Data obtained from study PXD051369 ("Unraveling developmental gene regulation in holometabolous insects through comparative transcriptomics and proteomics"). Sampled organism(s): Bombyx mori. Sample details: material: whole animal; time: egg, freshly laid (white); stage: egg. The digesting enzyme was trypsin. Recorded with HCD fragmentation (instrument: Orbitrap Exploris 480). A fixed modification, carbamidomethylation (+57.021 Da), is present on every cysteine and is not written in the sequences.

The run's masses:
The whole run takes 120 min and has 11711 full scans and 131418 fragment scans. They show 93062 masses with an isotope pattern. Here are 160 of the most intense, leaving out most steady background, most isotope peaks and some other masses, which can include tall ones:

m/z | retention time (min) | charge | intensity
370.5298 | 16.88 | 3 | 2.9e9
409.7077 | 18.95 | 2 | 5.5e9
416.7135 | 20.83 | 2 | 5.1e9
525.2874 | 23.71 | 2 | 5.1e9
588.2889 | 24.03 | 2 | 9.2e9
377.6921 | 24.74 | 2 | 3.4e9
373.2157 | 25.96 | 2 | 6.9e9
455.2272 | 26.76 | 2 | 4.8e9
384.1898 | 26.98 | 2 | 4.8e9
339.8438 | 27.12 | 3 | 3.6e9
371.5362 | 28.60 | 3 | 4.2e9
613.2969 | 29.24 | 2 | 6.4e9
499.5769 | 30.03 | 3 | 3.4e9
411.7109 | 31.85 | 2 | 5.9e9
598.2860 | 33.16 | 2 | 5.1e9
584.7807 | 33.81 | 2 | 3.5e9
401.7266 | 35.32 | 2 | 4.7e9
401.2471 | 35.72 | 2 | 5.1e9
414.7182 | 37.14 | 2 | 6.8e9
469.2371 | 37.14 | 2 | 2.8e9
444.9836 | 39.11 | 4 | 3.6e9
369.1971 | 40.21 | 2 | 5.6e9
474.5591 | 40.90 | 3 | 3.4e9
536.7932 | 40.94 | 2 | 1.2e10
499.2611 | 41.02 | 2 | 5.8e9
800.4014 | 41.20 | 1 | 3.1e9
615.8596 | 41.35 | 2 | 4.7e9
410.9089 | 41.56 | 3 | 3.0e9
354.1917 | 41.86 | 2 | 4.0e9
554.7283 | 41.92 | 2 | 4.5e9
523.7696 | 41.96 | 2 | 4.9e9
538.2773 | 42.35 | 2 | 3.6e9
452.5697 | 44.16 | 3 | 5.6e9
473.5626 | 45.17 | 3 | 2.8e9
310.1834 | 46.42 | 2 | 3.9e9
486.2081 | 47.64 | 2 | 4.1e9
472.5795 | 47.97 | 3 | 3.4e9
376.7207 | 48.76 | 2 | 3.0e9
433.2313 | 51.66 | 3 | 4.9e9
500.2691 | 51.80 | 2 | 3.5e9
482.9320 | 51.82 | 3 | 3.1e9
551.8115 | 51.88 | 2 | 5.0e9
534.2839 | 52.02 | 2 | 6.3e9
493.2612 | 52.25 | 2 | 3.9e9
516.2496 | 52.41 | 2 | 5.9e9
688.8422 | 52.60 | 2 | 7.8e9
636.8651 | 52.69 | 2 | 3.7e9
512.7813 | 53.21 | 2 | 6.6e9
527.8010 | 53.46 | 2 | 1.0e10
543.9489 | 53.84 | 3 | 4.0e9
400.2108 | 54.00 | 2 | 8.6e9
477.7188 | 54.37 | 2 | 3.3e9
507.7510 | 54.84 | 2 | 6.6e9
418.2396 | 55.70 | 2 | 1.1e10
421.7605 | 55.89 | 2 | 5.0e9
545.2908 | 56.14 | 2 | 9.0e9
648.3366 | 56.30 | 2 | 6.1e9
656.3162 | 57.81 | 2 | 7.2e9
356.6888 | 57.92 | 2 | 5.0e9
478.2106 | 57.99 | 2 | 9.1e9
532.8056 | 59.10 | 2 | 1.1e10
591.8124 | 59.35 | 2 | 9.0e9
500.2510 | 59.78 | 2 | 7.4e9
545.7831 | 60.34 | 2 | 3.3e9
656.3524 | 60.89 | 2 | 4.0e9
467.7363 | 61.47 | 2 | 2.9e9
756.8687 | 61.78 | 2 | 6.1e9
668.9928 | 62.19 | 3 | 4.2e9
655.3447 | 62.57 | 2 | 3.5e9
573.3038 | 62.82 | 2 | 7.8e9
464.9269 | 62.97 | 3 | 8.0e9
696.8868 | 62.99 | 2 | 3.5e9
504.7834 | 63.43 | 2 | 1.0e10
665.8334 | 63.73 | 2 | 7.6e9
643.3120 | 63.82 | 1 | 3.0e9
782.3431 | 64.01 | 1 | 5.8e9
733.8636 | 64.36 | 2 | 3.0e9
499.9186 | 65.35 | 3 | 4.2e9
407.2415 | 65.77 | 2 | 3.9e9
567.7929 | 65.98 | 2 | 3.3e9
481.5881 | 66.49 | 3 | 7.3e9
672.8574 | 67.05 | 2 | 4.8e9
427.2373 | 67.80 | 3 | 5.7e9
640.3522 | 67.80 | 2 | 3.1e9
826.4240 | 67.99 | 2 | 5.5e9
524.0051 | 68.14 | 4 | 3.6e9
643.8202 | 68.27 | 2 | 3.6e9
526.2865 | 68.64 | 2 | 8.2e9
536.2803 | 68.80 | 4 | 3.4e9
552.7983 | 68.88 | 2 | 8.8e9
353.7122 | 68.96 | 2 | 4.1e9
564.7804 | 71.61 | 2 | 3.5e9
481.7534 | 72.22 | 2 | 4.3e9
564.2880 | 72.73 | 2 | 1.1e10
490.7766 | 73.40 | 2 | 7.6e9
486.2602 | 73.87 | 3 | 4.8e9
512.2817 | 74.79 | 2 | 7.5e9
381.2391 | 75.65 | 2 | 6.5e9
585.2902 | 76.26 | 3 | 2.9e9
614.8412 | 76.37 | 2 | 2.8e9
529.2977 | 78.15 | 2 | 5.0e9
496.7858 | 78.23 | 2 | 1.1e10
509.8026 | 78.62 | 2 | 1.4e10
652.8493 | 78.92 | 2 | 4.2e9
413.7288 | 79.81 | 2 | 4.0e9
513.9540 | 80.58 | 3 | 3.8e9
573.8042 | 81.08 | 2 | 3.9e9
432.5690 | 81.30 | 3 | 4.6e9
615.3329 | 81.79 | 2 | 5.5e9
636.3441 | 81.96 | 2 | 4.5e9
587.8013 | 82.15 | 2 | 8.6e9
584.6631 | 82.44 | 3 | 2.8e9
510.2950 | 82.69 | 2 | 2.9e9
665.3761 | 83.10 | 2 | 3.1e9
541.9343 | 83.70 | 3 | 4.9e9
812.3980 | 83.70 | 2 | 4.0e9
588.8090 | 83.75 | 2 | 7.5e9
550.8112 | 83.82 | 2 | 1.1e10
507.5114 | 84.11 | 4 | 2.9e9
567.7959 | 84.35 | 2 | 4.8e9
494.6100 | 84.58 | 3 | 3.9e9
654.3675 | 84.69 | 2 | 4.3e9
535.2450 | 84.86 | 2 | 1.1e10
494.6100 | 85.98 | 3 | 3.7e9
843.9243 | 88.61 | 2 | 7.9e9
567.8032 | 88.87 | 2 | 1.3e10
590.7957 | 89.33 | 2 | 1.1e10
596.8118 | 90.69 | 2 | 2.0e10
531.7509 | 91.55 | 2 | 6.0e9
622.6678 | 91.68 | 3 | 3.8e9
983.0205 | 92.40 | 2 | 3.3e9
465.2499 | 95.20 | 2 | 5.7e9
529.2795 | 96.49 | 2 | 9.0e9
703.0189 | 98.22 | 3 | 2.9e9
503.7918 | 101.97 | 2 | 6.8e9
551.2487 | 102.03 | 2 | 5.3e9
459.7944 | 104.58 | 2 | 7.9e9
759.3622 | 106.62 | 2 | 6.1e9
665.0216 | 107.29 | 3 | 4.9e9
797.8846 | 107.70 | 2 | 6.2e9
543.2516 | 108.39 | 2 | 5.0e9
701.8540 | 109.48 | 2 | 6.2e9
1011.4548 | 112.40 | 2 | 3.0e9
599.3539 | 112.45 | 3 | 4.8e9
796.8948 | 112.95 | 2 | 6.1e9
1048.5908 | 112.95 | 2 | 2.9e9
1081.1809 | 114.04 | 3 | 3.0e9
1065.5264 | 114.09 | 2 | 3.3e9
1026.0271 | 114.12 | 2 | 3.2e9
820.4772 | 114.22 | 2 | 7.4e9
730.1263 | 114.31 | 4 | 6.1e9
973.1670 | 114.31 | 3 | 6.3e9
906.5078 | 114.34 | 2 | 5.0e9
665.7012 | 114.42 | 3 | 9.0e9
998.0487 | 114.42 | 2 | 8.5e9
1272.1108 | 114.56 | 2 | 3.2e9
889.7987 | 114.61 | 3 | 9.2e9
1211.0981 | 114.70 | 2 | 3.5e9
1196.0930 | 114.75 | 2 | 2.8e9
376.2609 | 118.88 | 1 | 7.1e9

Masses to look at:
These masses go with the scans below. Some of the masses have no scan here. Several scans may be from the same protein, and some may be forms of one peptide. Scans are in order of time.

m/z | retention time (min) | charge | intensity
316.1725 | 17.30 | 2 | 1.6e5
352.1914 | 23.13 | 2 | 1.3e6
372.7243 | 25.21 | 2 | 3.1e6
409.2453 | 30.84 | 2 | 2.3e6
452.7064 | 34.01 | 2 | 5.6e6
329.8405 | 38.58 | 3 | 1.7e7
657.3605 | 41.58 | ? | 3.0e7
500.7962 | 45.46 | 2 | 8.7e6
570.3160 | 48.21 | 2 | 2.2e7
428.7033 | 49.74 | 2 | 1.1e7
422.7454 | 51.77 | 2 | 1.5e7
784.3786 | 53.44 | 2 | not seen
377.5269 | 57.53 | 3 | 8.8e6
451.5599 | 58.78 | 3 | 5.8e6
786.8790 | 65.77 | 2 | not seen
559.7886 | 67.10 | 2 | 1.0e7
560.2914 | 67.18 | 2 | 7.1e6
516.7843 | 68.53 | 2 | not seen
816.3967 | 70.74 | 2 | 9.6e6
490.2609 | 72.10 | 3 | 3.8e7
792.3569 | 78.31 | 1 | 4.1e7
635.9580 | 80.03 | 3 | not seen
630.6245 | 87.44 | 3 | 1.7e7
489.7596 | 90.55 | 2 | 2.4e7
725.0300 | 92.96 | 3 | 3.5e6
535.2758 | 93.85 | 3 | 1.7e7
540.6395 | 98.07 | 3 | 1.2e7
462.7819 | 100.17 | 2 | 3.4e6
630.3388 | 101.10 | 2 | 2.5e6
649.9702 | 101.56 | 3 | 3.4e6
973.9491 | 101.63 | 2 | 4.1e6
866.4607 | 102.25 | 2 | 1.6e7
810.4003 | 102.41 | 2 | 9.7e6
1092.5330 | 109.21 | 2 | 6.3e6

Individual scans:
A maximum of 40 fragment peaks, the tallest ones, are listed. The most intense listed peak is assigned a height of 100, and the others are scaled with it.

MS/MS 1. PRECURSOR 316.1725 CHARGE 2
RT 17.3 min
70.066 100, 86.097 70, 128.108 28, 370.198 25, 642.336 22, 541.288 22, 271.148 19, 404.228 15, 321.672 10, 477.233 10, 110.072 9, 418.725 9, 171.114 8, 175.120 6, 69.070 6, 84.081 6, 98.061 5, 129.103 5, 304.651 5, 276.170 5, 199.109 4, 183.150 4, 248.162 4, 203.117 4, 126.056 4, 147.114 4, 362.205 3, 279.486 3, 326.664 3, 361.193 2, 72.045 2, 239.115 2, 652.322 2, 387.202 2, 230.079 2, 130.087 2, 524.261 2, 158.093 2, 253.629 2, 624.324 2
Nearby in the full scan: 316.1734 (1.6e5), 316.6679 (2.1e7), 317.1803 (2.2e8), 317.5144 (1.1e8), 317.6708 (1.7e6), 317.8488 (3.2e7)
Best candidate: unidentified

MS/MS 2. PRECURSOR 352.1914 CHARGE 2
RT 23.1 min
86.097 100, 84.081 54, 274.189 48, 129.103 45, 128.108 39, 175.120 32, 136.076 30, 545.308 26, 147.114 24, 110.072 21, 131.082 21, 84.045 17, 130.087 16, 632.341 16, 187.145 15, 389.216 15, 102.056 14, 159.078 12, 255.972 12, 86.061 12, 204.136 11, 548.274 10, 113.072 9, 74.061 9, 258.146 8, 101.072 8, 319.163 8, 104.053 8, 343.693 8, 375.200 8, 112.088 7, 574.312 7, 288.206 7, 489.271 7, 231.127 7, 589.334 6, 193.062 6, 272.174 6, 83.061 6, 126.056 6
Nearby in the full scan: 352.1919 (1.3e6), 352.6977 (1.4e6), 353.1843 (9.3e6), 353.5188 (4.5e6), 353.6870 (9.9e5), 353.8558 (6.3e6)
Best candidate: ASGVDVR
Confidence: high
From: Methionine aminopeptidase 2 (A0A8R2AKR1)
Explained peaks: imm(R-17) (112.088); a2 (131.082); b2 (159.078); y1 (175.120); y2 (274.189); y3 (389.216); y5 (545.308); y6 (632.341)

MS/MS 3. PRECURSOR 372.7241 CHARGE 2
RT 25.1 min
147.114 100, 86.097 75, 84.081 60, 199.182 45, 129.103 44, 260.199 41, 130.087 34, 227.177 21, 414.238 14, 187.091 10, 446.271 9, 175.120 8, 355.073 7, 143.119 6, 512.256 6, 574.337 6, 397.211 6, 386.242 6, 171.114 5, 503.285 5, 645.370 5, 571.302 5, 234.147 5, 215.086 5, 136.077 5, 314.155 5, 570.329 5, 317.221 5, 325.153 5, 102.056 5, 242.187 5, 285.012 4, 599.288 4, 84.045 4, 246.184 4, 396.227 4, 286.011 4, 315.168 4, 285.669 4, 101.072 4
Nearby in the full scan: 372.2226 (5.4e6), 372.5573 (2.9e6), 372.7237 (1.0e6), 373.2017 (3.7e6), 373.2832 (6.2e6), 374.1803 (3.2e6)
Best candidate: VAQALSR
Confidence: low
From: Chorion peroxidase (Bm-pxt, A0A348B065), if the peptide is right
Explained peaks: imm(Q-17) (84.045); imm(L/I) (86.097); imm(Q) (101.072); a2 (143.119); b2 (171.114); y1 (175.120); y4 (446.271); b6 (570.329); y5 (574.337); y6 (645.370)

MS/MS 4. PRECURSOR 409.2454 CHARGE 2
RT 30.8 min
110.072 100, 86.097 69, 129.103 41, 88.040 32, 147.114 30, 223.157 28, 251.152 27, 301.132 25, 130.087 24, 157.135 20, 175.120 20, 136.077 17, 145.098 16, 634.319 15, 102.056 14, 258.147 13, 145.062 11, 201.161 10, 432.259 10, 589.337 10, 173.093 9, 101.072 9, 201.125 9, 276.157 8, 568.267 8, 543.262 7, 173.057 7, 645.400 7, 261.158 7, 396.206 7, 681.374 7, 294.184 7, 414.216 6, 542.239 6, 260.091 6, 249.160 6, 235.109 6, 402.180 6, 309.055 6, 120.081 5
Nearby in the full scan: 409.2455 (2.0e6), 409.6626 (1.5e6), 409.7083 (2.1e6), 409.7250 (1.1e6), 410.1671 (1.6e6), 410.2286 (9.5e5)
Best candidate: TAIQTVGK
Confidence: high
From: Catalase (CAT, Q68AP5)
Explained peaks: imm(L/I) (86.097); imm(Q) (101.072); y1-18 (129.103); y1-17 (130.087); a2 (145.098); y1 (147.114); b2 (173.093); y5-17^2+ (258.147); y6 (645.400)

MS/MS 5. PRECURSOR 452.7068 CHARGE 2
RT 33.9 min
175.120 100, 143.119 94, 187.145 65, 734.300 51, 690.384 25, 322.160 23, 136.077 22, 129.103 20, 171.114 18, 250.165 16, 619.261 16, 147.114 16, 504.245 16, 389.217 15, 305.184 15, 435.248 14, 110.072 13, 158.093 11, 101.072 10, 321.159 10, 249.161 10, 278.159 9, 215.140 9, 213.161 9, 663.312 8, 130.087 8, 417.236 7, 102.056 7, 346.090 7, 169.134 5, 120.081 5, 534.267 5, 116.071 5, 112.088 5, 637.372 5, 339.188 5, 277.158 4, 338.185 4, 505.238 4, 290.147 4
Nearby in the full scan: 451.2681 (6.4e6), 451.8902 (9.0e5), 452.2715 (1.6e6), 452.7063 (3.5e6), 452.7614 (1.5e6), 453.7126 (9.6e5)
Best candidate: GLDDDVDR
Confidence: very high
From: BET1 homolog (732930, Q1HQ33)
Explained peaks: imm(R-17) (112.088); a2 (143.119); y1-17 (158.093); b2 (171.114); y1 (175.120); y2 (290.147); int DDD (346.090); y3 (389.217); y4 (504.245); y6 (734.300)

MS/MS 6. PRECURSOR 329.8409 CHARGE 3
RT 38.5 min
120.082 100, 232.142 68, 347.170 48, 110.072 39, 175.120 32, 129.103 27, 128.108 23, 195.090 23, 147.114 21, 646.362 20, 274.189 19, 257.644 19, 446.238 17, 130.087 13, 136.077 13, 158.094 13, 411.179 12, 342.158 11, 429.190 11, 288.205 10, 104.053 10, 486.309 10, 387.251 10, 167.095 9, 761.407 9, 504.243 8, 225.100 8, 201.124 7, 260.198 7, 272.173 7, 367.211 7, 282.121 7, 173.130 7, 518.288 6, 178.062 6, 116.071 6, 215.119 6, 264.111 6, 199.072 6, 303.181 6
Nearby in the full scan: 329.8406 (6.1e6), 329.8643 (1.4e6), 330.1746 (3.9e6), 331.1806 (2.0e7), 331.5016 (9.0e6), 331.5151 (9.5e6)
Best candidate: FGHSIVDGR
Confidence: very high
From: Chorion peroxidase (Bm-pxt, A0A348B065)
Explained peaks: imm(H) (110.072); imm(F) (120.082); y1-17 (158.094); int GH-28 (167.095); int SI-28 (173.130); y1 (175.120); int GH (195.090); int SI (201.124); y2-17 (215.119); int HS (225.100); y2 (232.142); int GHS-18 (264.111); int GHS (282.121); b3 (342.158); y3 (347.170); b4-18 (411.179); b4 (429.190); y4 (446.238); y6 (646.362)

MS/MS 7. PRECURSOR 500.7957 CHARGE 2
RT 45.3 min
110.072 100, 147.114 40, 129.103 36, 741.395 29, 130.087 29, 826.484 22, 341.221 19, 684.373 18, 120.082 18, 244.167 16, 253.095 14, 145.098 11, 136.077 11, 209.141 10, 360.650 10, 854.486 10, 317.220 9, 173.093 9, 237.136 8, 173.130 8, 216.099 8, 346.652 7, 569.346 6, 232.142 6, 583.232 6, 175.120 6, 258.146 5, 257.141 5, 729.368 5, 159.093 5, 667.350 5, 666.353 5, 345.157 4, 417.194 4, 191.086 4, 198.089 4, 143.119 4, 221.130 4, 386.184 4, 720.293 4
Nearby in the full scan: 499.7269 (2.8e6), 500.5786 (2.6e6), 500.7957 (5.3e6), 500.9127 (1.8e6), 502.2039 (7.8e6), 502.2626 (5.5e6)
Best candidate: RLIGEDGLK
Confidence: very high
From: Methionine aminopeptidase 2 (A0A8R2AKR1)
Explained peaks: y1-18 (129.103); y1-17 (130.087); y1 (147.114); y3 (317.220); b5 (569.346); b6-17 (667.350); b6 (684.373); b7 (741.395); a8 (826.484); b8 (854.486)

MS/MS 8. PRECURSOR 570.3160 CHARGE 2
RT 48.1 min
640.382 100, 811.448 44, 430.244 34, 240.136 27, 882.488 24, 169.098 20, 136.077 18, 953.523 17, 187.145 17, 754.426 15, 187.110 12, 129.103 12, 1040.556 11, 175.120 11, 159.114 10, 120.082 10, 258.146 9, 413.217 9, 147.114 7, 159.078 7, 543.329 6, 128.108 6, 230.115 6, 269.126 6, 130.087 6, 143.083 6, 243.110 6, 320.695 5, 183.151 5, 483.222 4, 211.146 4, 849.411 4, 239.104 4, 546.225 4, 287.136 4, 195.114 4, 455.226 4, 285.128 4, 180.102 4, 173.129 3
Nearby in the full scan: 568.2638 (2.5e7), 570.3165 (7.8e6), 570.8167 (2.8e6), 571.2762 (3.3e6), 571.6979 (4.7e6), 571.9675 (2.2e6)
Best candidate: VSAAGNPLPSAR
Confidence: very high
From: Chorion peroxidase (Bm-pxt, A0A348B065)
Explained peaks: int AA (143.083); int SA (159.078); a2 (159.114); b2-18 (169.098); y1 (175.120); int PL-28 (183.151); b2 (187.110); int PL (211.146); int SAA (230.115); b3-18 (240.136); int AGN (243.110); b3 (258.146); int GNP (269.126); int SAAG (287.136); y6^2+ (320.695); y4-17 (413.217); y4 (430.244); b6-17 (483.222); y5 (543.329); y6 (640.382); y7 (754.426); y8 (811.448); y9 (882.488); y10 (953.523); y11 (1040.556)

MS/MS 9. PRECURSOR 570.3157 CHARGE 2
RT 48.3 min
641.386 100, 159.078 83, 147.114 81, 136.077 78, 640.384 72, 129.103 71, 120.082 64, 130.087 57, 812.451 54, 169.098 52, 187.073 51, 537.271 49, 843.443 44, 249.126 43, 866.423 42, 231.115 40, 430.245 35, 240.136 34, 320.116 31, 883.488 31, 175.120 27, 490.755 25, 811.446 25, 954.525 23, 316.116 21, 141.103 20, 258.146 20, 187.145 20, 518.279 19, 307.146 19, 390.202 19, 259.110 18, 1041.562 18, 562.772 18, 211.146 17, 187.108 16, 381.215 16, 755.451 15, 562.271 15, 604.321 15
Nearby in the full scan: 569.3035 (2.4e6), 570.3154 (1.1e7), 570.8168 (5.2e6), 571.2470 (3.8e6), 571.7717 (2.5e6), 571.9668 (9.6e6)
Same precursor as scan 8 and at about the same time. Shared peaks include that scan's b2, b3, y1, y4, y6 and y8.
Best candidate: VSAAGNPLPSAR
Confidence: very high
From: Chorion peroxidase (Bm-pxt, A0A348B065)
Explained peaks: b2-18 (169.098); y1 (175.120); b2 (187.108); b3-18 (240.136); b3 (258.146); y4 (430.245); y6 (640.384); y8 (811.446)

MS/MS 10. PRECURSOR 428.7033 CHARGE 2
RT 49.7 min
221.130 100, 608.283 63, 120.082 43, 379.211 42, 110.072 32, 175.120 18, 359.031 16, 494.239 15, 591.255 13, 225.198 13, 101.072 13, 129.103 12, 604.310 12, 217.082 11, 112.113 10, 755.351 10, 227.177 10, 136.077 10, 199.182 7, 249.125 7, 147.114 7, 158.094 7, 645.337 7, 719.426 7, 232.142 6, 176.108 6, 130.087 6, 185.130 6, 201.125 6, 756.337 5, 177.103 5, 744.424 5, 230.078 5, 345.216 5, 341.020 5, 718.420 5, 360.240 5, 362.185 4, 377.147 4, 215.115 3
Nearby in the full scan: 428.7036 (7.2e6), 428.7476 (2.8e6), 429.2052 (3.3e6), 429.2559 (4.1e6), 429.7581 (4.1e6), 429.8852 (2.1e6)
Best candidate: TFNDFGR
Confidence: very high
From: Chorion peroxidase (Bm-pxt, A0A348B065)
Explained peaks: imm(F) (120.082); y1-17 (158.094); y1 (175.120); y2-17 (215.115); a2 (221.130); int ND (230.078); y2 (232.142); b2 (249.125); y3-17 (362.185); int FND (377.147); y3 (379.211); y4 (494.239); y5-17 (591.255); y5 (608.283); y6 (755.351)

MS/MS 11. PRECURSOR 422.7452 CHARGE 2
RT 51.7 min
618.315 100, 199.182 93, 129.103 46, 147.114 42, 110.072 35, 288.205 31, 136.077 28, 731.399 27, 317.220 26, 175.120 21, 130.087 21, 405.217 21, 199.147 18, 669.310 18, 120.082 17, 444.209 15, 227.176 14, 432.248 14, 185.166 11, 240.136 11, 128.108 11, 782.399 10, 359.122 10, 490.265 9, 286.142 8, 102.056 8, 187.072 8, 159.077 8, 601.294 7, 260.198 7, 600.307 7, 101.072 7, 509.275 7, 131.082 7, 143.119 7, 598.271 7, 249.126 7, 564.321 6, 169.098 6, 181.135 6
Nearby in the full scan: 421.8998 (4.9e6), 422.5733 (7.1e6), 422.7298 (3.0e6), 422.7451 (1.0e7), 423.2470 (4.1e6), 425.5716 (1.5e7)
Best candidate: LIGEDGLK
Confidence: very high
From: Methionine aminopeptidase 2 (A0A8R2AKR1)
Explained peaks: imm(E) (102.056); y1-18 (129.103); y1-17 (130.087); y1 (147.114); int GE-28 (159.077); int GE (187.072); a2 (199.182); b2 (227.176); y2 (260.198); int DGL (286.142); y3 (317.220); int GEDG (359.122); y4 (432.248); y6-18 (600.307); y6 (618.315); y7 (731.399)

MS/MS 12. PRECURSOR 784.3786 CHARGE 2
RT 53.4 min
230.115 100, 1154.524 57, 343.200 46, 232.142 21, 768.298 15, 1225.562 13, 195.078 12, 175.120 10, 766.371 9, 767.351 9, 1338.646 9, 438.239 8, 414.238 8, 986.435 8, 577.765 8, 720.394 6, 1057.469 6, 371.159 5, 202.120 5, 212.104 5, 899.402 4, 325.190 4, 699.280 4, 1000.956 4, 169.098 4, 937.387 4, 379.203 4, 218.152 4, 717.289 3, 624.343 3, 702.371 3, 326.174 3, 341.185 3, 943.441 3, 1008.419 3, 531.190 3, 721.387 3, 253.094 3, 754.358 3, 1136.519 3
Best candidate: TQLAPASDCSVGYAK
Confidence: very high
From: Chorion peroxidase (Bm-pxt, A0A348B065)
Explained peaks: int AP (169.098); a2 (202.120); b2-18 (212.104); y2 (218.152); b2 (230.115); b3-18 (325.190); b3-17 (326.174); b3 (343.200); int PASD (371.159); b4 (414.238); y4 (438.239); int PASDC (531.190); y11^2+ (577.765); y6 (624.343); y8 (899.402); y9 (986.435); y10 (1057.469); y11-18 (1136.519); y11 (1154.524); y12 (1225.562); y13 (1338.646)

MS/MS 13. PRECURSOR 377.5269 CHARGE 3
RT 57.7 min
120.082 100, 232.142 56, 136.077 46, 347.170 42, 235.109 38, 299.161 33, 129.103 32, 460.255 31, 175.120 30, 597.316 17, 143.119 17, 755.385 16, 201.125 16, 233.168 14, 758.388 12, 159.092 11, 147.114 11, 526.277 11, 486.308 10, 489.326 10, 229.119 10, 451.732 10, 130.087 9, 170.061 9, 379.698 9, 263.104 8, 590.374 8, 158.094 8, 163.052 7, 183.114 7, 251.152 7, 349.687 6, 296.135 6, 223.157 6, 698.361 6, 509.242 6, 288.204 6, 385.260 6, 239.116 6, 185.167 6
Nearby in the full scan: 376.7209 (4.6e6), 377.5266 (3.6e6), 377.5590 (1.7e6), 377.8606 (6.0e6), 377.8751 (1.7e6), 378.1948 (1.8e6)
Best candidate: IDFGTHIN(deam)GR
Confidence: very high
From: Methionine aminopeptidase 2 (A0A8R2AKR1)
Explained peaks: imm(F) (120.082); y1-17 (158.094); y1 (175.120); a2 (201.125); int HI-28 (223.157); b2 (229.119); y2 (232.142); int DF-28 (235.109); int TH (239.116); int HI (251.152); int DF (263.104); int GTH (296.135); y5^2+ (299.161); y3 (347.170); y6^2+ (349.687); y8^2+ (451.732); y4 (460.255); y9^2+ (509.242); y5 (597.316); y6 (698.361); y7 (755.385)

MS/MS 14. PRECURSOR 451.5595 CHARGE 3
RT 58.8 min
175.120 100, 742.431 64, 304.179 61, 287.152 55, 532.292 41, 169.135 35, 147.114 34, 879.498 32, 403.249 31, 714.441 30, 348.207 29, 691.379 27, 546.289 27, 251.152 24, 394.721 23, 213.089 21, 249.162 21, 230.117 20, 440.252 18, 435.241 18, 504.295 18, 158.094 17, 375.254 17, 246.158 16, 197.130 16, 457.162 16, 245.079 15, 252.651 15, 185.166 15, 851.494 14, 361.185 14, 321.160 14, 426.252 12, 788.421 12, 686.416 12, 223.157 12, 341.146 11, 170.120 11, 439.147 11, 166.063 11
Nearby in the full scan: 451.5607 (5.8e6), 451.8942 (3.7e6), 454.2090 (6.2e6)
Best candidate: HLPSPPKCCTR
Confidence: high
From: Potassium channel domain-containing protein (A0A8R2M175)
Explained peaks: y1-17 (158.094); y1 (175.120); a2 (223.157); b2 (251.152); b3 (348.207); b4 (435.241); a5 (504.295); b5 (532.292)

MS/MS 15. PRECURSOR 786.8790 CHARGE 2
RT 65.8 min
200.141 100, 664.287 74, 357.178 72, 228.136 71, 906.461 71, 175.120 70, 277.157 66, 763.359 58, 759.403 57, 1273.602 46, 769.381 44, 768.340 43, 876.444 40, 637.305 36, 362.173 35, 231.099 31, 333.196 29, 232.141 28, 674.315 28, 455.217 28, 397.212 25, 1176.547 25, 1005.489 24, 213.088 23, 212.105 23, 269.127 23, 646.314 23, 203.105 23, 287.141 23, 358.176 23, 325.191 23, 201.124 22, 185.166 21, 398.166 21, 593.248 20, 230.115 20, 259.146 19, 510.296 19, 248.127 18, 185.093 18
Best candidate: ADLPGNELVACNSGR
Confidence: very high
From: Chorion peroxidase (Bm-pxt, A0A348B065)
Explained peaks: y1 (175.120); y2 (232.141); int PGN (269.127); int NEL (357.178); b4 (397.212); y5 (593.248); y12^2+ (637.305); y6 (664.287); y7 (763.359); y8 (876.444); y9 (1005.489); y11 (1176.547); y12 (1273.602)

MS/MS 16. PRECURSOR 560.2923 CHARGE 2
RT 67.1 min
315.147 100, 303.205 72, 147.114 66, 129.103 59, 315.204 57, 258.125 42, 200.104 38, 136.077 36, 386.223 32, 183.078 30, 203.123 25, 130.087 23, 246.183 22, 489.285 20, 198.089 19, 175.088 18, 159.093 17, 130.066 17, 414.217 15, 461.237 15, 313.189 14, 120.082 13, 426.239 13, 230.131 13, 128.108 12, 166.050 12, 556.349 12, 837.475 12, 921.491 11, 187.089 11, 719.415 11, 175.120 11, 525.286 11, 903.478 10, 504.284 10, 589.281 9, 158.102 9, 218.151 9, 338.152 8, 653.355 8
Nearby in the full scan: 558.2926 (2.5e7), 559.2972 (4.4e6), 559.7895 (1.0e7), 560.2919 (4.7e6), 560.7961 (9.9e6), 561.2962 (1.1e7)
Best candidate: MVQWIANEK isolated at M+1
Confidence: low
From: Chorion peroxidase (Bm-pxt, A0A348B065), if the peptide is right
Explained peaks: y1-18 (129.103); y1-17 (130.087); y1 (147.114); imm(W) (159.093); a2 (203.123); y4 (461.237)

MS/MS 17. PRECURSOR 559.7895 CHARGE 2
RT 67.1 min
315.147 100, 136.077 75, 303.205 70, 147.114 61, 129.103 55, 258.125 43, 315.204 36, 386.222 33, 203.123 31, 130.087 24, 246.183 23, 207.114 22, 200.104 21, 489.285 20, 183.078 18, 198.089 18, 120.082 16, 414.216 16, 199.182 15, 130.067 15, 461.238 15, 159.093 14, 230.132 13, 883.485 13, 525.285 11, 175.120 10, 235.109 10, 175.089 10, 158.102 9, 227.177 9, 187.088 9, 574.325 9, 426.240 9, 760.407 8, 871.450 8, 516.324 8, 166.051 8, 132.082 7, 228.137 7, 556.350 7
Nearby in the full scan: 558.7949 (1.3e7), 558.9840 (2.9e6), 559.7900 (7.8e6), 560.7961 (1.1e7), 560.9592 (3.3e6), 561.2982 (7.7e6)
Best candidate: MVQWIANEK
Confidence: very high
From: Chorion peroxidase (Bm-pxt, A0A348B065)
Explained peaks: y1-18 (129.103); y1-17 (130.087); y1 (147.114); imm(W) (159.093); a2 (203.123); y4 (461.238); y5 (574.325); y6 (760.407)

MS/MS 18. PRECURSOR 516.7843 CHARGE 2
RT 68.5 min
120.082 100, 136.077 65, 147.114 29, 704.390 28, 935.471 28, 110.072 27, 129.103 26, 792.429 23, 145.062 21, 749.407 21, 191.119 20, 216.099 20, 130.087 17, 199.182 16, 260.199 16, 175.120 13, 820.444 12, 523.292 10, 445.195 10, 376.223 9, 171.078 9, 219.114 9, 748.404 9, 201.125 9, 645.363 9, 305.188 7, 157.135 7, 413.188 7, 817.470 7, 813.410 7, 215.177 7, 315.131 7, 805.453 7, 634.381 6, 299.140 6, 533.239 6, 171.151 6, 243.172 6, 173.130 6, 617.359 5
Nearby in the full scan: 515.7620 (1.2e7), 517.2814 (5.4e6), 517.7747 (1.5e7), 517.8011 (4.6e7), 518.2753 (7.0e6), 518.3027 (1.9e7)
Best candidate: SGAISIEDIK
Confidence: very high
From: Chorion peroxidase (Bm-pxt, A0A348B065)
Explained peaks: y1-18 (129.103); y1-17 (130.087); b2 (145.062); y1 (147.114); b3 (216.099); y2-17 (243.172); y2 (260.199); int SIED (445.195); y5 (617.359); y6 (704.390); y7 (817.470)

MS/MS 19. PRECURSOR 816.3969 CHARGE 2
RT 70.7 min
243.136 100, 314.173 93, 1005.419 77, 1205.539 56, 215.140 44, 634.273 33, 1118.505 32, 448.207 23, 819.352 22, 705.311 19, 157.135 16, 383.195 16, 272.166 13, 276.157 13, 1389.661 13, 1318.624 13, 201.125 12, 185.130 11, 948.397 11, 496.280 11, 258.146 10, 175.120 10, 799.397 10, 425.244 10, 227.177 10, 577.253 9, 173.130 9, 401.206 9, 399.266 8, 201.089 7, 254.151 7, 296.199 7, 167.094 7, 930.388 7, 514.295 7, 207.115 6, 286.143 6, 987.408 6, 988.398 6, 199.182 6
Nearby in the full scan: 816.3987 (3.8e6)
Best candidate: LEALSLGENAGEGDEK
Confidence: very high
From: Methionine aminopeptidase 2 (A0A8R2AKR1)
Explained peaks: int AL-28 (157.135); int LS-28 (173.130); int AL (185.130); int EA (201.089); int LS (201.125); a2 (215.140); b2 (243.136); y2-18 (258.146); y2 (276.157); b3 (314.173); int EALS (401.206); y4 (448.207); b5-18 (496.280); b5 (514.295); y5 (577.253); y6 (634.273); y7 (705.311); y8 (819.352); y9-18 (930.388); y9 (948.397); y10-18 (987.408); y10-17 (988.398); y10 (1005.419); y11 (1118.505); y12 (1205.539); y13 (1318.624); y14 (1389.661)

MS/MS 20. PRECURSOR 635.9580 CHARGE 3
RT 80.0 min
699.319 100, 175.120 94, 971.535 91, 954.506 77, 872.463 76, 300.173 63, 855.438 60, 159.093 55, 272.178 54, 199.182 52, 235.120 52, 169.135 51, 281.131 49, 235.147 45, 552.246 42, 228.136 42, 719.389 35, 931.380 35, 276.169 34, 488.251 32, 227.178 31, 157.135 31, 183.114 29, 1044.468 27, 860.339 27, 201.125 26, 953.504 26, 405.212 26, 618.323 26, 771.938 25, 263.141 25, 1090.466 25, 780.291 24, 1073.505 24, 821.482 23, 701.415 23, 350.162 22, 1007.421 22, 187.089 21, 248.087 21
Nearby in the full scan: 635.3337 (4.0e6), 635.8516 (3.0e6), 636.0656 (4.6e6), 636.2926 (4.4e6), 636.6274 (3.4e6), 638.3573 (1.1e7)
Best candidate: LNPHWDEDTVFM(ox)ETR
Confidence: very high
From: Chorion peroxidase (Bm-pxt, A0A348B065)
Explained peaks: imm(W) (159.093); y1 (175.120); b2 (228.136); y2 (276.169); y5^2+ (350.162); y3 (405.212); y4-64 (488.251); y4 (552.246); y5 (699.319); b8 (1007.421); b9-18 (1090.466)

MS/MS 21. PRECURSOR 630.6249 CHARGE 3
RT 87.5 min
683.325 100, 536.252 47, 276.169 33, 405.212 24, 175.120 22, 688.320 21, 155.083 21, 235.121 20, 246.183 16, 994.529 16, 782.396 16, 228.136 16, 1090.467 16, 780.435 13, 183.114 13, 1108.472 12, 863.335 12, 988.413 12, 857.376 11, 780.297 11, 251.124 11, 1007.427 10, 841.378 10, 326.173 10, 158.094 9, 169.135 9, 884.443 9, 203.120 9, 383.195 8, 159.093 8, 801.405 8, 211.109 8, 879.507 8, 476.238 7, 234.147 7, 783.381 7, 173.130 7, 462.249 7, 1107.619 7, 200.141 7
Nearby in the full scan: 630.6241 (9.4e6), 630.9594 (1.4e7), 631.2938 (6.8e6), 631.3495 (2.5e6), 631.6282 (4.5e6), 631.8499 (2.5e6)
Relative to scan 20, this peptide measures about 16.00 Da lighter. The peaks in common include scan 20's b2, b8, y1, y2 and y3. Shifted by that mass: scan 20's y4 to 536.252, y5 to 683.325.
Best candidate: LNPHWDEDTVFMETR
Confidence: very high
From: Chorion peroxidase (Bm-pxt, A0A348B065)
Explained peaks: y1-17 (158.094); imm(W) (159.093); y1 (175.120); a2 (200.141); b2-17 (211.109); b2 (228.136); int PH (235.121); y2 (276.169); y3 (405.212); b4 (462.249); y4 (536.252); y5 (683.325); int PHWDED (780.297); y6 (782.396); b8 (1007.427); b9-18 (1090.467); b9 (1108.472)

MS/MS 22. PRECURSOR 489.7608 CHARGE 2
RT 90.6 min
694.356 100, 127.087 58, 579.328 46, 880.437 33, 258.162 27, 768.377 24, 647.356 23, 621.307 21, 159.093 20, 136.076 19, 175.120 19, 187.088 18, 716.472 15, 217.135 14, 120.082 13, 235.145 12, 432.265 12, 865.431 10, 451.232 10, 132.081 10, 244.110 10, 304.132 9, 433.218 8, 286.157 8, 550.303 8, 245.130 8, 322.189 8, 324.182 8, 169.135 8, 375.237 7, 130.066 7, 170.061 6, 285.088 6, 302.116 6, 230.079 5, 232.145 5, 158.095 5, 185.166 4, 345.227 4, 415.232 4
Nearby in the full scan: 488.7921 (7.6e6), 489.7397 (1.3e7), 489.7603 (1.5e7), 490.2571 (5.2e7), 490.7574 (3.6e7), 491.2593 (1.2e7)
Best candidate: IPFMDLSR
Confidence: very high
From: Chorion peroxidase (Bm-pxt, A0A348B065)
Explained peaks: imm(F) (120.082); y1-17 (158.095); y1 (175.120); y3 (375.237); y7^2+ (433.218); y5 (621.307); y6 (768.377); y7 (865.431)

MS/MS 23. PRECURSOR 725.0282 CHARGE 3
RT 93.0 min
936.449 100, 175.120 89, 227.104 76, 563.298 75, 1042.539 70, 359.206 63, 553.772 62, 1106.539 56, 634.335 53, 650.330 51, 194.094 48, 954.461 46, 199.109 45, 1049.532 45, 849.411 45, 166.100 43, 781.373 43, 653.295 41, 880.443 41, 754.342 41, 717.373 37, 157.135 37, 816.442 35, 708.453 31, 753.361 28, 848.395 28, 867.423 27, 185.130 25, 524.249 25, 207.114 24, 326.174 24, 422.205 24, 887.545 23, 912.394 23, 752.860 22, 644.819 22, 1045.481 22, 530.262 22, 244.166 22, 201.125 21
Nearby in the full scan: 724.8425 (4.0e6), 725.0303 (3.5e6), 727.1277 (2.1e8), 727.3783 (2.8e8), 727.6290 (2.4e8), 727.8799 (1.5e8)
Best candidate: TGEVHETISIPEVM(ox)FQPSR
Confidence: very high
From: Chorion peroxidase (Bm-pxt, A0A348B065)
Explained peaks: y1 (175.120); int PE-28 (199.109); int IS (201.125); int PE (227.104); int PEV (326.174); y3 (359.206); b5 (524.249); y9^2+ (553.772); y5 (634.335); b6 (653.295); y6-64 (717.373); b7 (754.342); y6 (781.373); y7-64 (816.442); b8-18 (849.411); b8 (867.423); y7 (880.443); b9-18 (936.449); b9 (954.461); y9-64 (1042.539); b10-18 (1049.532); y9 (1106.539)

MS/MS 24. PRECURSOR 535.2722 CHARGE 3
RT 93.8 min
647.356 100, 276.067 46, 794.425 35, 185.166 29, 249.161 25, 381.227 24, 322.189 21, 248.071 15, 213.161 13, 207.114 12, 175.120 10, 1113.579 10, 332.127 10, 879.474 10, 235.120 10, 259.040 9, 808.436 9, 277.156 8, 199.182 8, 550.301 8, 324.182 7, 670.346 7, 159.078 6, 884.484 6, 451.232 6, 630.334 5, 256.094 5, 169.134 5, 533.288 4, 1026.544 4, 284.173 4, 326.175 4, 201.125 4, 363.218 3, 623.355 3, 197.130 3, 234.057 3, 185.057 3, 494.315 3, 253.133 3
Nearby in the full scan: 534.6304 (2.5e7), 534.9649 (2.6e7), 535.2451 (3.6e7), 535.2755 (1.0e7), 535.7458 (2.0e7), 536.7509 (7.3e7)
Best candidate: IIDCAFTLHFNPR
Confidence: high
From: Methionine aminopeptidase 2 (A0A8R2AKR1)
Explained peaks: y1 (175.120); a2 (199.182); y4 (533.288); y5 (670.346); y7 (884.484)
Probable second peptide in the scan: VLYISFAGQELPHK, charge 3, m/z 534.63; its peaks: b2 (213.161); y2 (284.173); y3 (381.227); y5 (623.355); y7 (808.436); y8 (879.474)

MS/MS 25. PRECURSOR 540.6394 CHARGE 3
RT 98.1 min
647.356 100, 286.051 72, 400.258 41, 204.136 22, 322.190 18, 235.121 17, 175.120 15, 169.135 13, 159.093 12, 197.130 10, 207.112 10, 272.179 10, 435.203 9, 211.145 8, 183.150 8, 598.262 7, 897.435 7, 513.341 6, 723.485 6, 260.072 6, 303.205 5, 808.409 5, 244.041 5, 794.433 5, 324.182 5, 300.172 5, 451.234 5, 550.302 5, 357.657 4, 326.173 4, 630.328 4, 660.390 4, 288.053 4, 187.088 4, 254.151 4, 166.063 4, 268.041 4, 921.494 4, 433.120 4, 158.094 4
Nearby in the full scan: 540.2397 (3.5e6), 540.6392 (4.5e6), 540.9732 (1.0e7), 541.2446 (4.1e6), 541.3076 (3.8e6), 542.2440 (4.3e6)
Best candidate: IWPHAEYPLIPVGK
Confidence: high
From: Catalase (CAT, Q68AP5)
Explained peaks: imm(W) (159.093); y2 (204.136); int PVG (254.151); a2 (272.179); b2 (300.172); y3 (303.205); y4 (400.258); int PHAE (435.203); y5 (513.341); int PHAEY (598.262); y7 (723.485); b7 (897.435)

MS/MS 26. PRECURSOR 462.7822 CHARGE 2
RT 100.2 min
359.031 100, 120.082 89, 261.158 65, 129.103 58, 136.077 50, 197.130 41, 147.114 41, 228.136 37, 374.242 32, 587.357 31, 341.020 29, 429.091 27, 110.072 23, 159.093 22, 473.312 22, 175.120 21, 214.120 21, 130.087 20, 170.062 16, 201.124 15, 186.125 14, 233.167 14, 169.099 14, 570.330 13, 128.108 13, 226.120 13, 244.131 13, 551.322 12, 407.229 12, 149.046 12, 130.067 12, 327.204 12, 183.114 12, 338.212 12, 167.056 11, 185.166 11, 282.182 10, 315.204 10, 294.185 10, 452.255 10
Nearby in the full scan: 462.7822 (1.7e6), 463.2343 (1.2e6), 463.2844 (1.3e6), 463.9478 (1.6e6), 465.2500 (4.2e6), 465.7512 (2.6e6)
Best candidate: (pyro)-QLLNVINK
Confidence: very high
From: Methionine aminopeptidase 2 (A0A8R2AKR1)
Explained peaks: y1-18 (129.103); y1-17 (130.087); y1 (147.114); a2 (197.130); y2-17 (244.131); y2 (261.158); y5^2+ (294.185); int LNV (327.204); b3 (338.212); y3 (374.242); b4 (452.255); y4 (473.312); b5 (551.322); y5-17 (570.330); y5 (587.357)

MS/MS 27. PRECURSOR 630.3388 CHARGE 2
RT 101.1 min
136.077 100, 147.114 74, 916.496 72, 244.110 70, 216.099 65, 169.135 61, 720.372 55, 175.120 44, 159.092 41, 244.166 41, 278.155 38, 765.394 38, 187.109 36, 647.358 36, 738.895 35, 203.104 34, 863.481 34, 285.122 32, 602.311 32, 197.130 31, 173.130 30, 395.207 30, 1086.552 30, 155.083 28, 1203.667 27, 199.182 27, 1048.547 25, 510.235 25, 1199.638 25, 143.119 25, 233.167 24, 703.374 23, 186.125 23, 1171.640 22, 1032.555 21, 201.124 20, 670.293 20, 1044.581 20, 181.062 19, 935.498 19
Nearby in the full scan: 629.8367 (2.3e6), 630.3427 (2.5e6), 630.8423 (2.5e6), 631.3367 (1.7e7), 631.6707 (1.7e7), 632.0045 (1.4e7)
Best candidate: WGVPVPLDGYR isolated at M+1
Confidence: high
From: Methionine--tRNA ligase, cytoplasmic (BmMRS, A0A0D6A6H2)
Explained peaks: imm(Y) (136.077); imm(W) (159.092); y1 (175.120); b2 (244.110); y3 (395.207); y4 (510.235); y6 (720.372); y8 (916.496)

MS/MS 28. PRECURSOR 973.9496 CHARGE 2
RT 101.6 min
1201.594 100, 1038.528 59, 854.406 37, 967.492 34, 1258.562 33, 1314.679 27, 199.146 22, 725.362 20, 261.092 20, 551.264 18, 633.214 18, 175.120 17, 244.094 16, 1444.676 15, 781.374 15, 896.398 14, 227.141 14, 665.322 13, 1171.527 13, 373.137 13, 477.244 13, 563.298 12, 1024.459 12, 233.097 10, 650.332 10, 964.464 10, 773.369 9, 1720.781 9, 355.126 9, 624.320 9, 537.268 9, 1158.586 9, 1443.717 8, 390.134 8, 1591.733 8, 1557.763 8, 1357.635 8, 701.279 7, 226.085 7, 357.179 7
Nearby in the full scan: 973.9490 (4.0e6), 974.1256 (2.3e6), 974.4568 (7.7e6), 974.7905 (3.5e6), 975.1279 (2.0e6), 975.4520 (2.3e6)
Best candidate: MEENEIYAIETFGSTGR
Confidence: very high
From: Methionine aminopeptidase 2 (A0A8R2AKR1)
Explained peaks: y1 (175.120); int EN-18 (226.085); a2 (233.097); int EN (244.094); b2 (261.092); int EEN-18 (355.126); int NEI (357.179); int EEN (373.137); b3 (390.134); y5 (477.244); y6 (624.320); y7 (725.362); y8 (854.406); y9 (967.492); y10 (1038.528); y11 (1201.594); y12 (1314.679); y13 (1443.717); y14 (1557.763)

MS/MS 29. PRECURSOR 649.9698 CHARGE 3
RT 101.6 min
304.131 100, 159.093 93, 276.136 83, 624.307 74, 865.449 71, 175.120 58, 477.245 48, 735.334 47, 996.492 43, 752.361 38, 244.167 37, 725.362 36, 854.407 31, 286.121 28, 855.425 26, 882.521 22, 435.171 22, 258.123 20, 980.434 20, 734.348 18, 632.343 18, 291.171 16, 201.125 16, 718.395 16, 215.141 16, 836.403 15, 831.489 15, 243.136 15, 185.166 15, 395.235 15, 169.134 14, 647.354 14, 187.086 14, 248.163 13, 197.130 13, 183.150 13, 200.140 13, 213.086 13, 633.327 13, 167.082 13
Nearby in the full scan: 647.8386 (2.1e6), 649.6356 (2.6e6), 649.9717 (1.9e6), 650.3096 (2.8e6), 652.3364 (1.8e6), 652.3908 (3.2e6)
Best candidate: MEENEIYAIETFGSTGR isolated at M+1
Confidence: high
From: Methionine aminopeptidase 2 (A0A8R2AKR1)
Explained peaks: y1 (175.120); y5 (477.245); y7 (725.362); y8-18 (836.403); y8 (854.407)

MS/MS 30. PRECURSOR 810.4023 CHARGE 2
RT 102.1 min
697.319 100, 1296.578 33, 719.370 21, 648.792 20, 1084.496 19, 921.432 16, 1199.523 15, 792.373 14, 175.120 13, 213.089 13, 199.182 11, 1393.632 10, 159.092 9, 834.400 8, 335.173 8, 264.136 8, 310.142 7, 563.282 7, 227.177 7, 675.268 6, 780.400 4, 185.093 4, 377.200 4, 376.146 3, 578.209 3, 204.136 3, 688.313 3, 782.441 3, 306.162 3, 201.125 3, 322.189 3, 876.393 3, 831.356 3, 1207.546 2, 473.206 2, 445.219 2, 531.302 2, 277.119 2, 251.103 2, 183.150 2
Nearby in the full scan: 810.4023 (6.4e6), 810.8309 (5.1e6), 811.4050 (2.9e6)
Best candidate: LLPPDYSDGVWAMR
Confidence: very high
From: Chorion peroxidase (Bm-pxt, A0A348B065)
Explained peaks: imm(W) (159.092); y1 (175.120); int PD-28 (185.093); a2 (199.182); int PD (213.089); b2 (227.177); int YS (251.103); y2 (306.162); int PPD (310.142); y3 (377.200); int PPDY (473.206); y4 (563.282); int PDYSD (578.209); y11^2+ (648.792); int PPDYSD (675.268); y12-18^2+ (688.313); y12^2+ (697.319); y6 (719.370); y7 (834.400); y8 (921.432); y9 (1084.496); y10 (1199.523); y11 (1296.578); y12 (1393.632)

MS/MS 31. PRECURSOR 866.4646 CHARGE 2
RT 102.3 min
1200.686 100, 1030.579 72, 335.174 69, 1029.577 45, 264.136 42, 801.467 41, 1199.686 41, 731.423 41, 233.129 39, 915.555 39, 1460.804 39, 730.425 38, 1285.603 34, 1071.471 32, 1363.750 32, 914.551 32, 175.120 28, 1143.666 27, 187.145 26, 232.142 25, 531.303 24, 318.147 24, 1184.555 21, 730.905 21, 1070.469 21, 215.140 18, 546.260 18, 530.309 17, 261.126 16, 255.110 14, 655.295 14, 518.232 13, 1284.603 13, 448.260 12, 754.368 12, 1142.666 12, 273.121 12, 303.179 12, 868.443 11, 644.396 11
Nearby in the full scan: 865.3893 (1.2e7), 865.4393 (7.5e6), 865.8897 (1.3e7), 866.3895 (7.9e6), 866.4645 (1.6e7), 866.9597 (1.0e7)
Best candidate: GTNPYGLDLASINIQR
Confidence: high
From: Chorion peroxidase (Bm-pxt, A0A348B065)
Explained peaks: y1 (175.120); b3-18 (255.110); b3 (273.121); y2 (303.179); int PYG (318.147); y4 (530.309); int PYGLD (546.260); y6 (730.425); y7 (801.467); y8 (914.551); y9 (1029.577); y10 (1142.666); y11 (1199.686)

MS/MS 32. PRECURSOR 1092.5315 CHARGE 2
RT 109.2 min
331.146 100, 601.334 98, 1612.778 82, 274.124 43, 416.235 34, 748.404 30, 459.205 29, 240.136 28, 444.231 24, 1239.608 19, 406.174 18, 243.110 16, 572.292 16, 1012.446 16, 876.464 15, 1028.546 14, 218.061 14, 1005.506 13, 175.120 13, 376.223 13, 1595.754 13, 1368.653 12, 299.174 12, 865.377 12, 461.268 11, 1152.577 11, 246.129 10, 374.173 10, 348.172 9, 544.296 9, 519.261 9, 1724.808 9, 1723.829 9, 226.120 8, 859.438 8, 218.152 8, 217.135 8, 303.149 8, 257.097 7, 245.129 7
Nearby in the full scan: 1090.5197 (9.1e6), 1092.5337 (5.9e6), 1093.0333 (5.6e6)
Best candidate: LCGLQPFESFEQFPQSAAK
Confidence: very high
From: Chorion peroxidase (Bm-pxt, A0A348B065)
Explained peaks: int PF-28 (217.135); int CG (218.061); y2 (218.152); int QP (226.120); int PF (245.129); a2 (246.129); b2 (274.124); int GLQ (299.174); a3 (303.149); b3 (331.146); int PFE (374.173); y4 (376.223); a4 (416.235); b4 (444.231); int CGLQ (459.205); a5 (544.296); b5 (572.292); y6 (601.334); y7 (748.404); y8-17 (859.438); y8 (876.464); y9 (1005.506); y10 (1152.577); y11 (1239.608); y12 (1368.653); y14-17 (1595.754); y14 (1612.778)

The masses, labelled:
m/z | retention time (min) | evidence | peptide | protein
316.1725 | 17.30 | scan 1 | unknown | -
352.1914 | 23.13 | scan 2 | ASGVDVR | Methionine aminopeptidase 2 (A0A8R2AKR1)
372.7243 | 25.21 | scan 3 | VAQALSR (only a guess) | Bm-pxt, if the peptide is right
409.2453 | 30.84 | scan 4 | TAIQTVGK | CAT
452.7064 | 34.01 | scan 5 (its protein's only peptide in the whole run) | GLDDDVDR | BET1 homolog (Q1HQ33) (rests on one peptide)
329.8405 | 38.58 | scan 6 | FGHSIVDGR | Bm-pxt
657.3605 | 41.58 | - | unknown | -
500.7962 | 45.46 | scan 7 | RLIGEDGLK | Methionine aminopeptidase 2 (A0A8R2AKR1)
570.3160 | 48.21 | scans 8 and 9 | VSAAGNPLPSAR | Bm-pxt
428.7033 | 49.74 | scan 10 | TFNDFGR | Bm-pxt
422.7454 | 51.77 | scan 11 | LIGEDGLK | Methionine aminopeptidase 2 (A0A8R2AKR1)
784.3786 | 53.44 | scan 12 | TQLAPASDCSVGYAK | Bm-pxt
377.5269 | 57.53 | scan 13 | IDFGTHIN(deam)GR | Methionine aminopeptidase 2 (A0A8R2AKR1)
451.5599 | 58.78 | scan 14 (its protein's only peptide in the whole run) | HLPSPPKCCTR | Potassium channel domain-containing protein (A0A8R2M175) (rests on one peptide)
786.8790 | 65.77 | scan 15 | ADLPGNELVACNSGR | Bm-pxt
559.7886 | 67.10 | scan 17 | MVQWIANEK | Bm-pxt
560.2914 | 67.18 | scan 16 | MVQWIANEK isolated at M+1 (only a guess) | Bm-pxt, if the peptide is right
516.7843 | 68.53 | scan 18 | SGAISIEDIK | Bm-pxt
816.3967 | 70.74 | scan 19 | LEALSLGENAGEGDEK | Methionine aminopeptidase 2 (A0A8R2AKR1)
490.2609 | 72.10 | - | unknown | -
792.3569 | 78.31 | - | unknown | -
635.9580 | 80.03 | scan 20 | LNPHWDEDTVFM(ox)ETR | Bm-pxt
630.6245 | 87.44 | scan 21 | LNPHWDEDTVFMETR | Bm-pxt
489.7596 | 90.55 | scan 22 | IPFMDLSR | Bm-pxt
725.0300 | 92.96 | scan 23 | TGEVHETISIPEVM(ox)FQPSR | Bm-pxt
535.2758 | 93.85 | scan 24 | IIDCAFTLHFNPR | Methionine aminopeptidase 2 (A0A8R2AKR1)
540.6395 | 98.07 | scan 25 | IWPHAEYPLIPVGK | CAT
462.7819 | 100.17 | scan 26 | (pyro)-QLLNVINK | Methionine aminopeptidase 2 (A0A8R2AKR1)
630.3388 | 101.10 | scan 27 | WGVPVPLDGYR isolated at M+1 | BmMRS
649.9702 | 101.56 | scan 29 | MEENEIYAIETFGSTGR isolated at M+1 | Methionine aminopeptidase 2 (A0A8R2AKR1)
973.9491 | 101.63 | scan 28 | MEENEIYAIETFGSTGR | Methionine aminopeptidase 2 (A0A8R2AKR1)
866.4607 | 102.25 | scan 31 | GTNPYGLDLASINIQR | Bm-pxt
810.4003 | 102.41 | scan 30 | LLPPDYSDGVWAMR | Bm-pxt
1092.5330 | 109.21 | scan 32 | LCGLQPFESFEQFPQSAAK | Bm-pxt

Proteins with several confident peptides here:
- Scans 2, 7, 11, 13, 19, 24, 26, 28 and 29: 8 peptides of Methionine aminopeptidase 2 (A0A8R2AKR1). These scans cover residues 66-81, 195-203, 239-261, 279-285, 344-360 and 390-397 of its 467 residues.
- Scans 4 and 25: 2 peptides of Catalase (CAT, Q68AP5). These scans cover residues 37-44 and 300-313 of its 507 residues.
- Scans 6, 8, 9, 10, 12, 15, 17, 18, 20, 21, 22, 23, 30, 31 and 32: 13 peptides of Chorion peroxidase (Bm-pxt, A0A348B065). These scans cover residues 100-109, 119-127, 236-261, 352-366, 400-406, 461-475, 534-542, 550-568, 605-620, 635-653 and 753-775 of its 781 residues. Scans 3 and 16 may belong here too.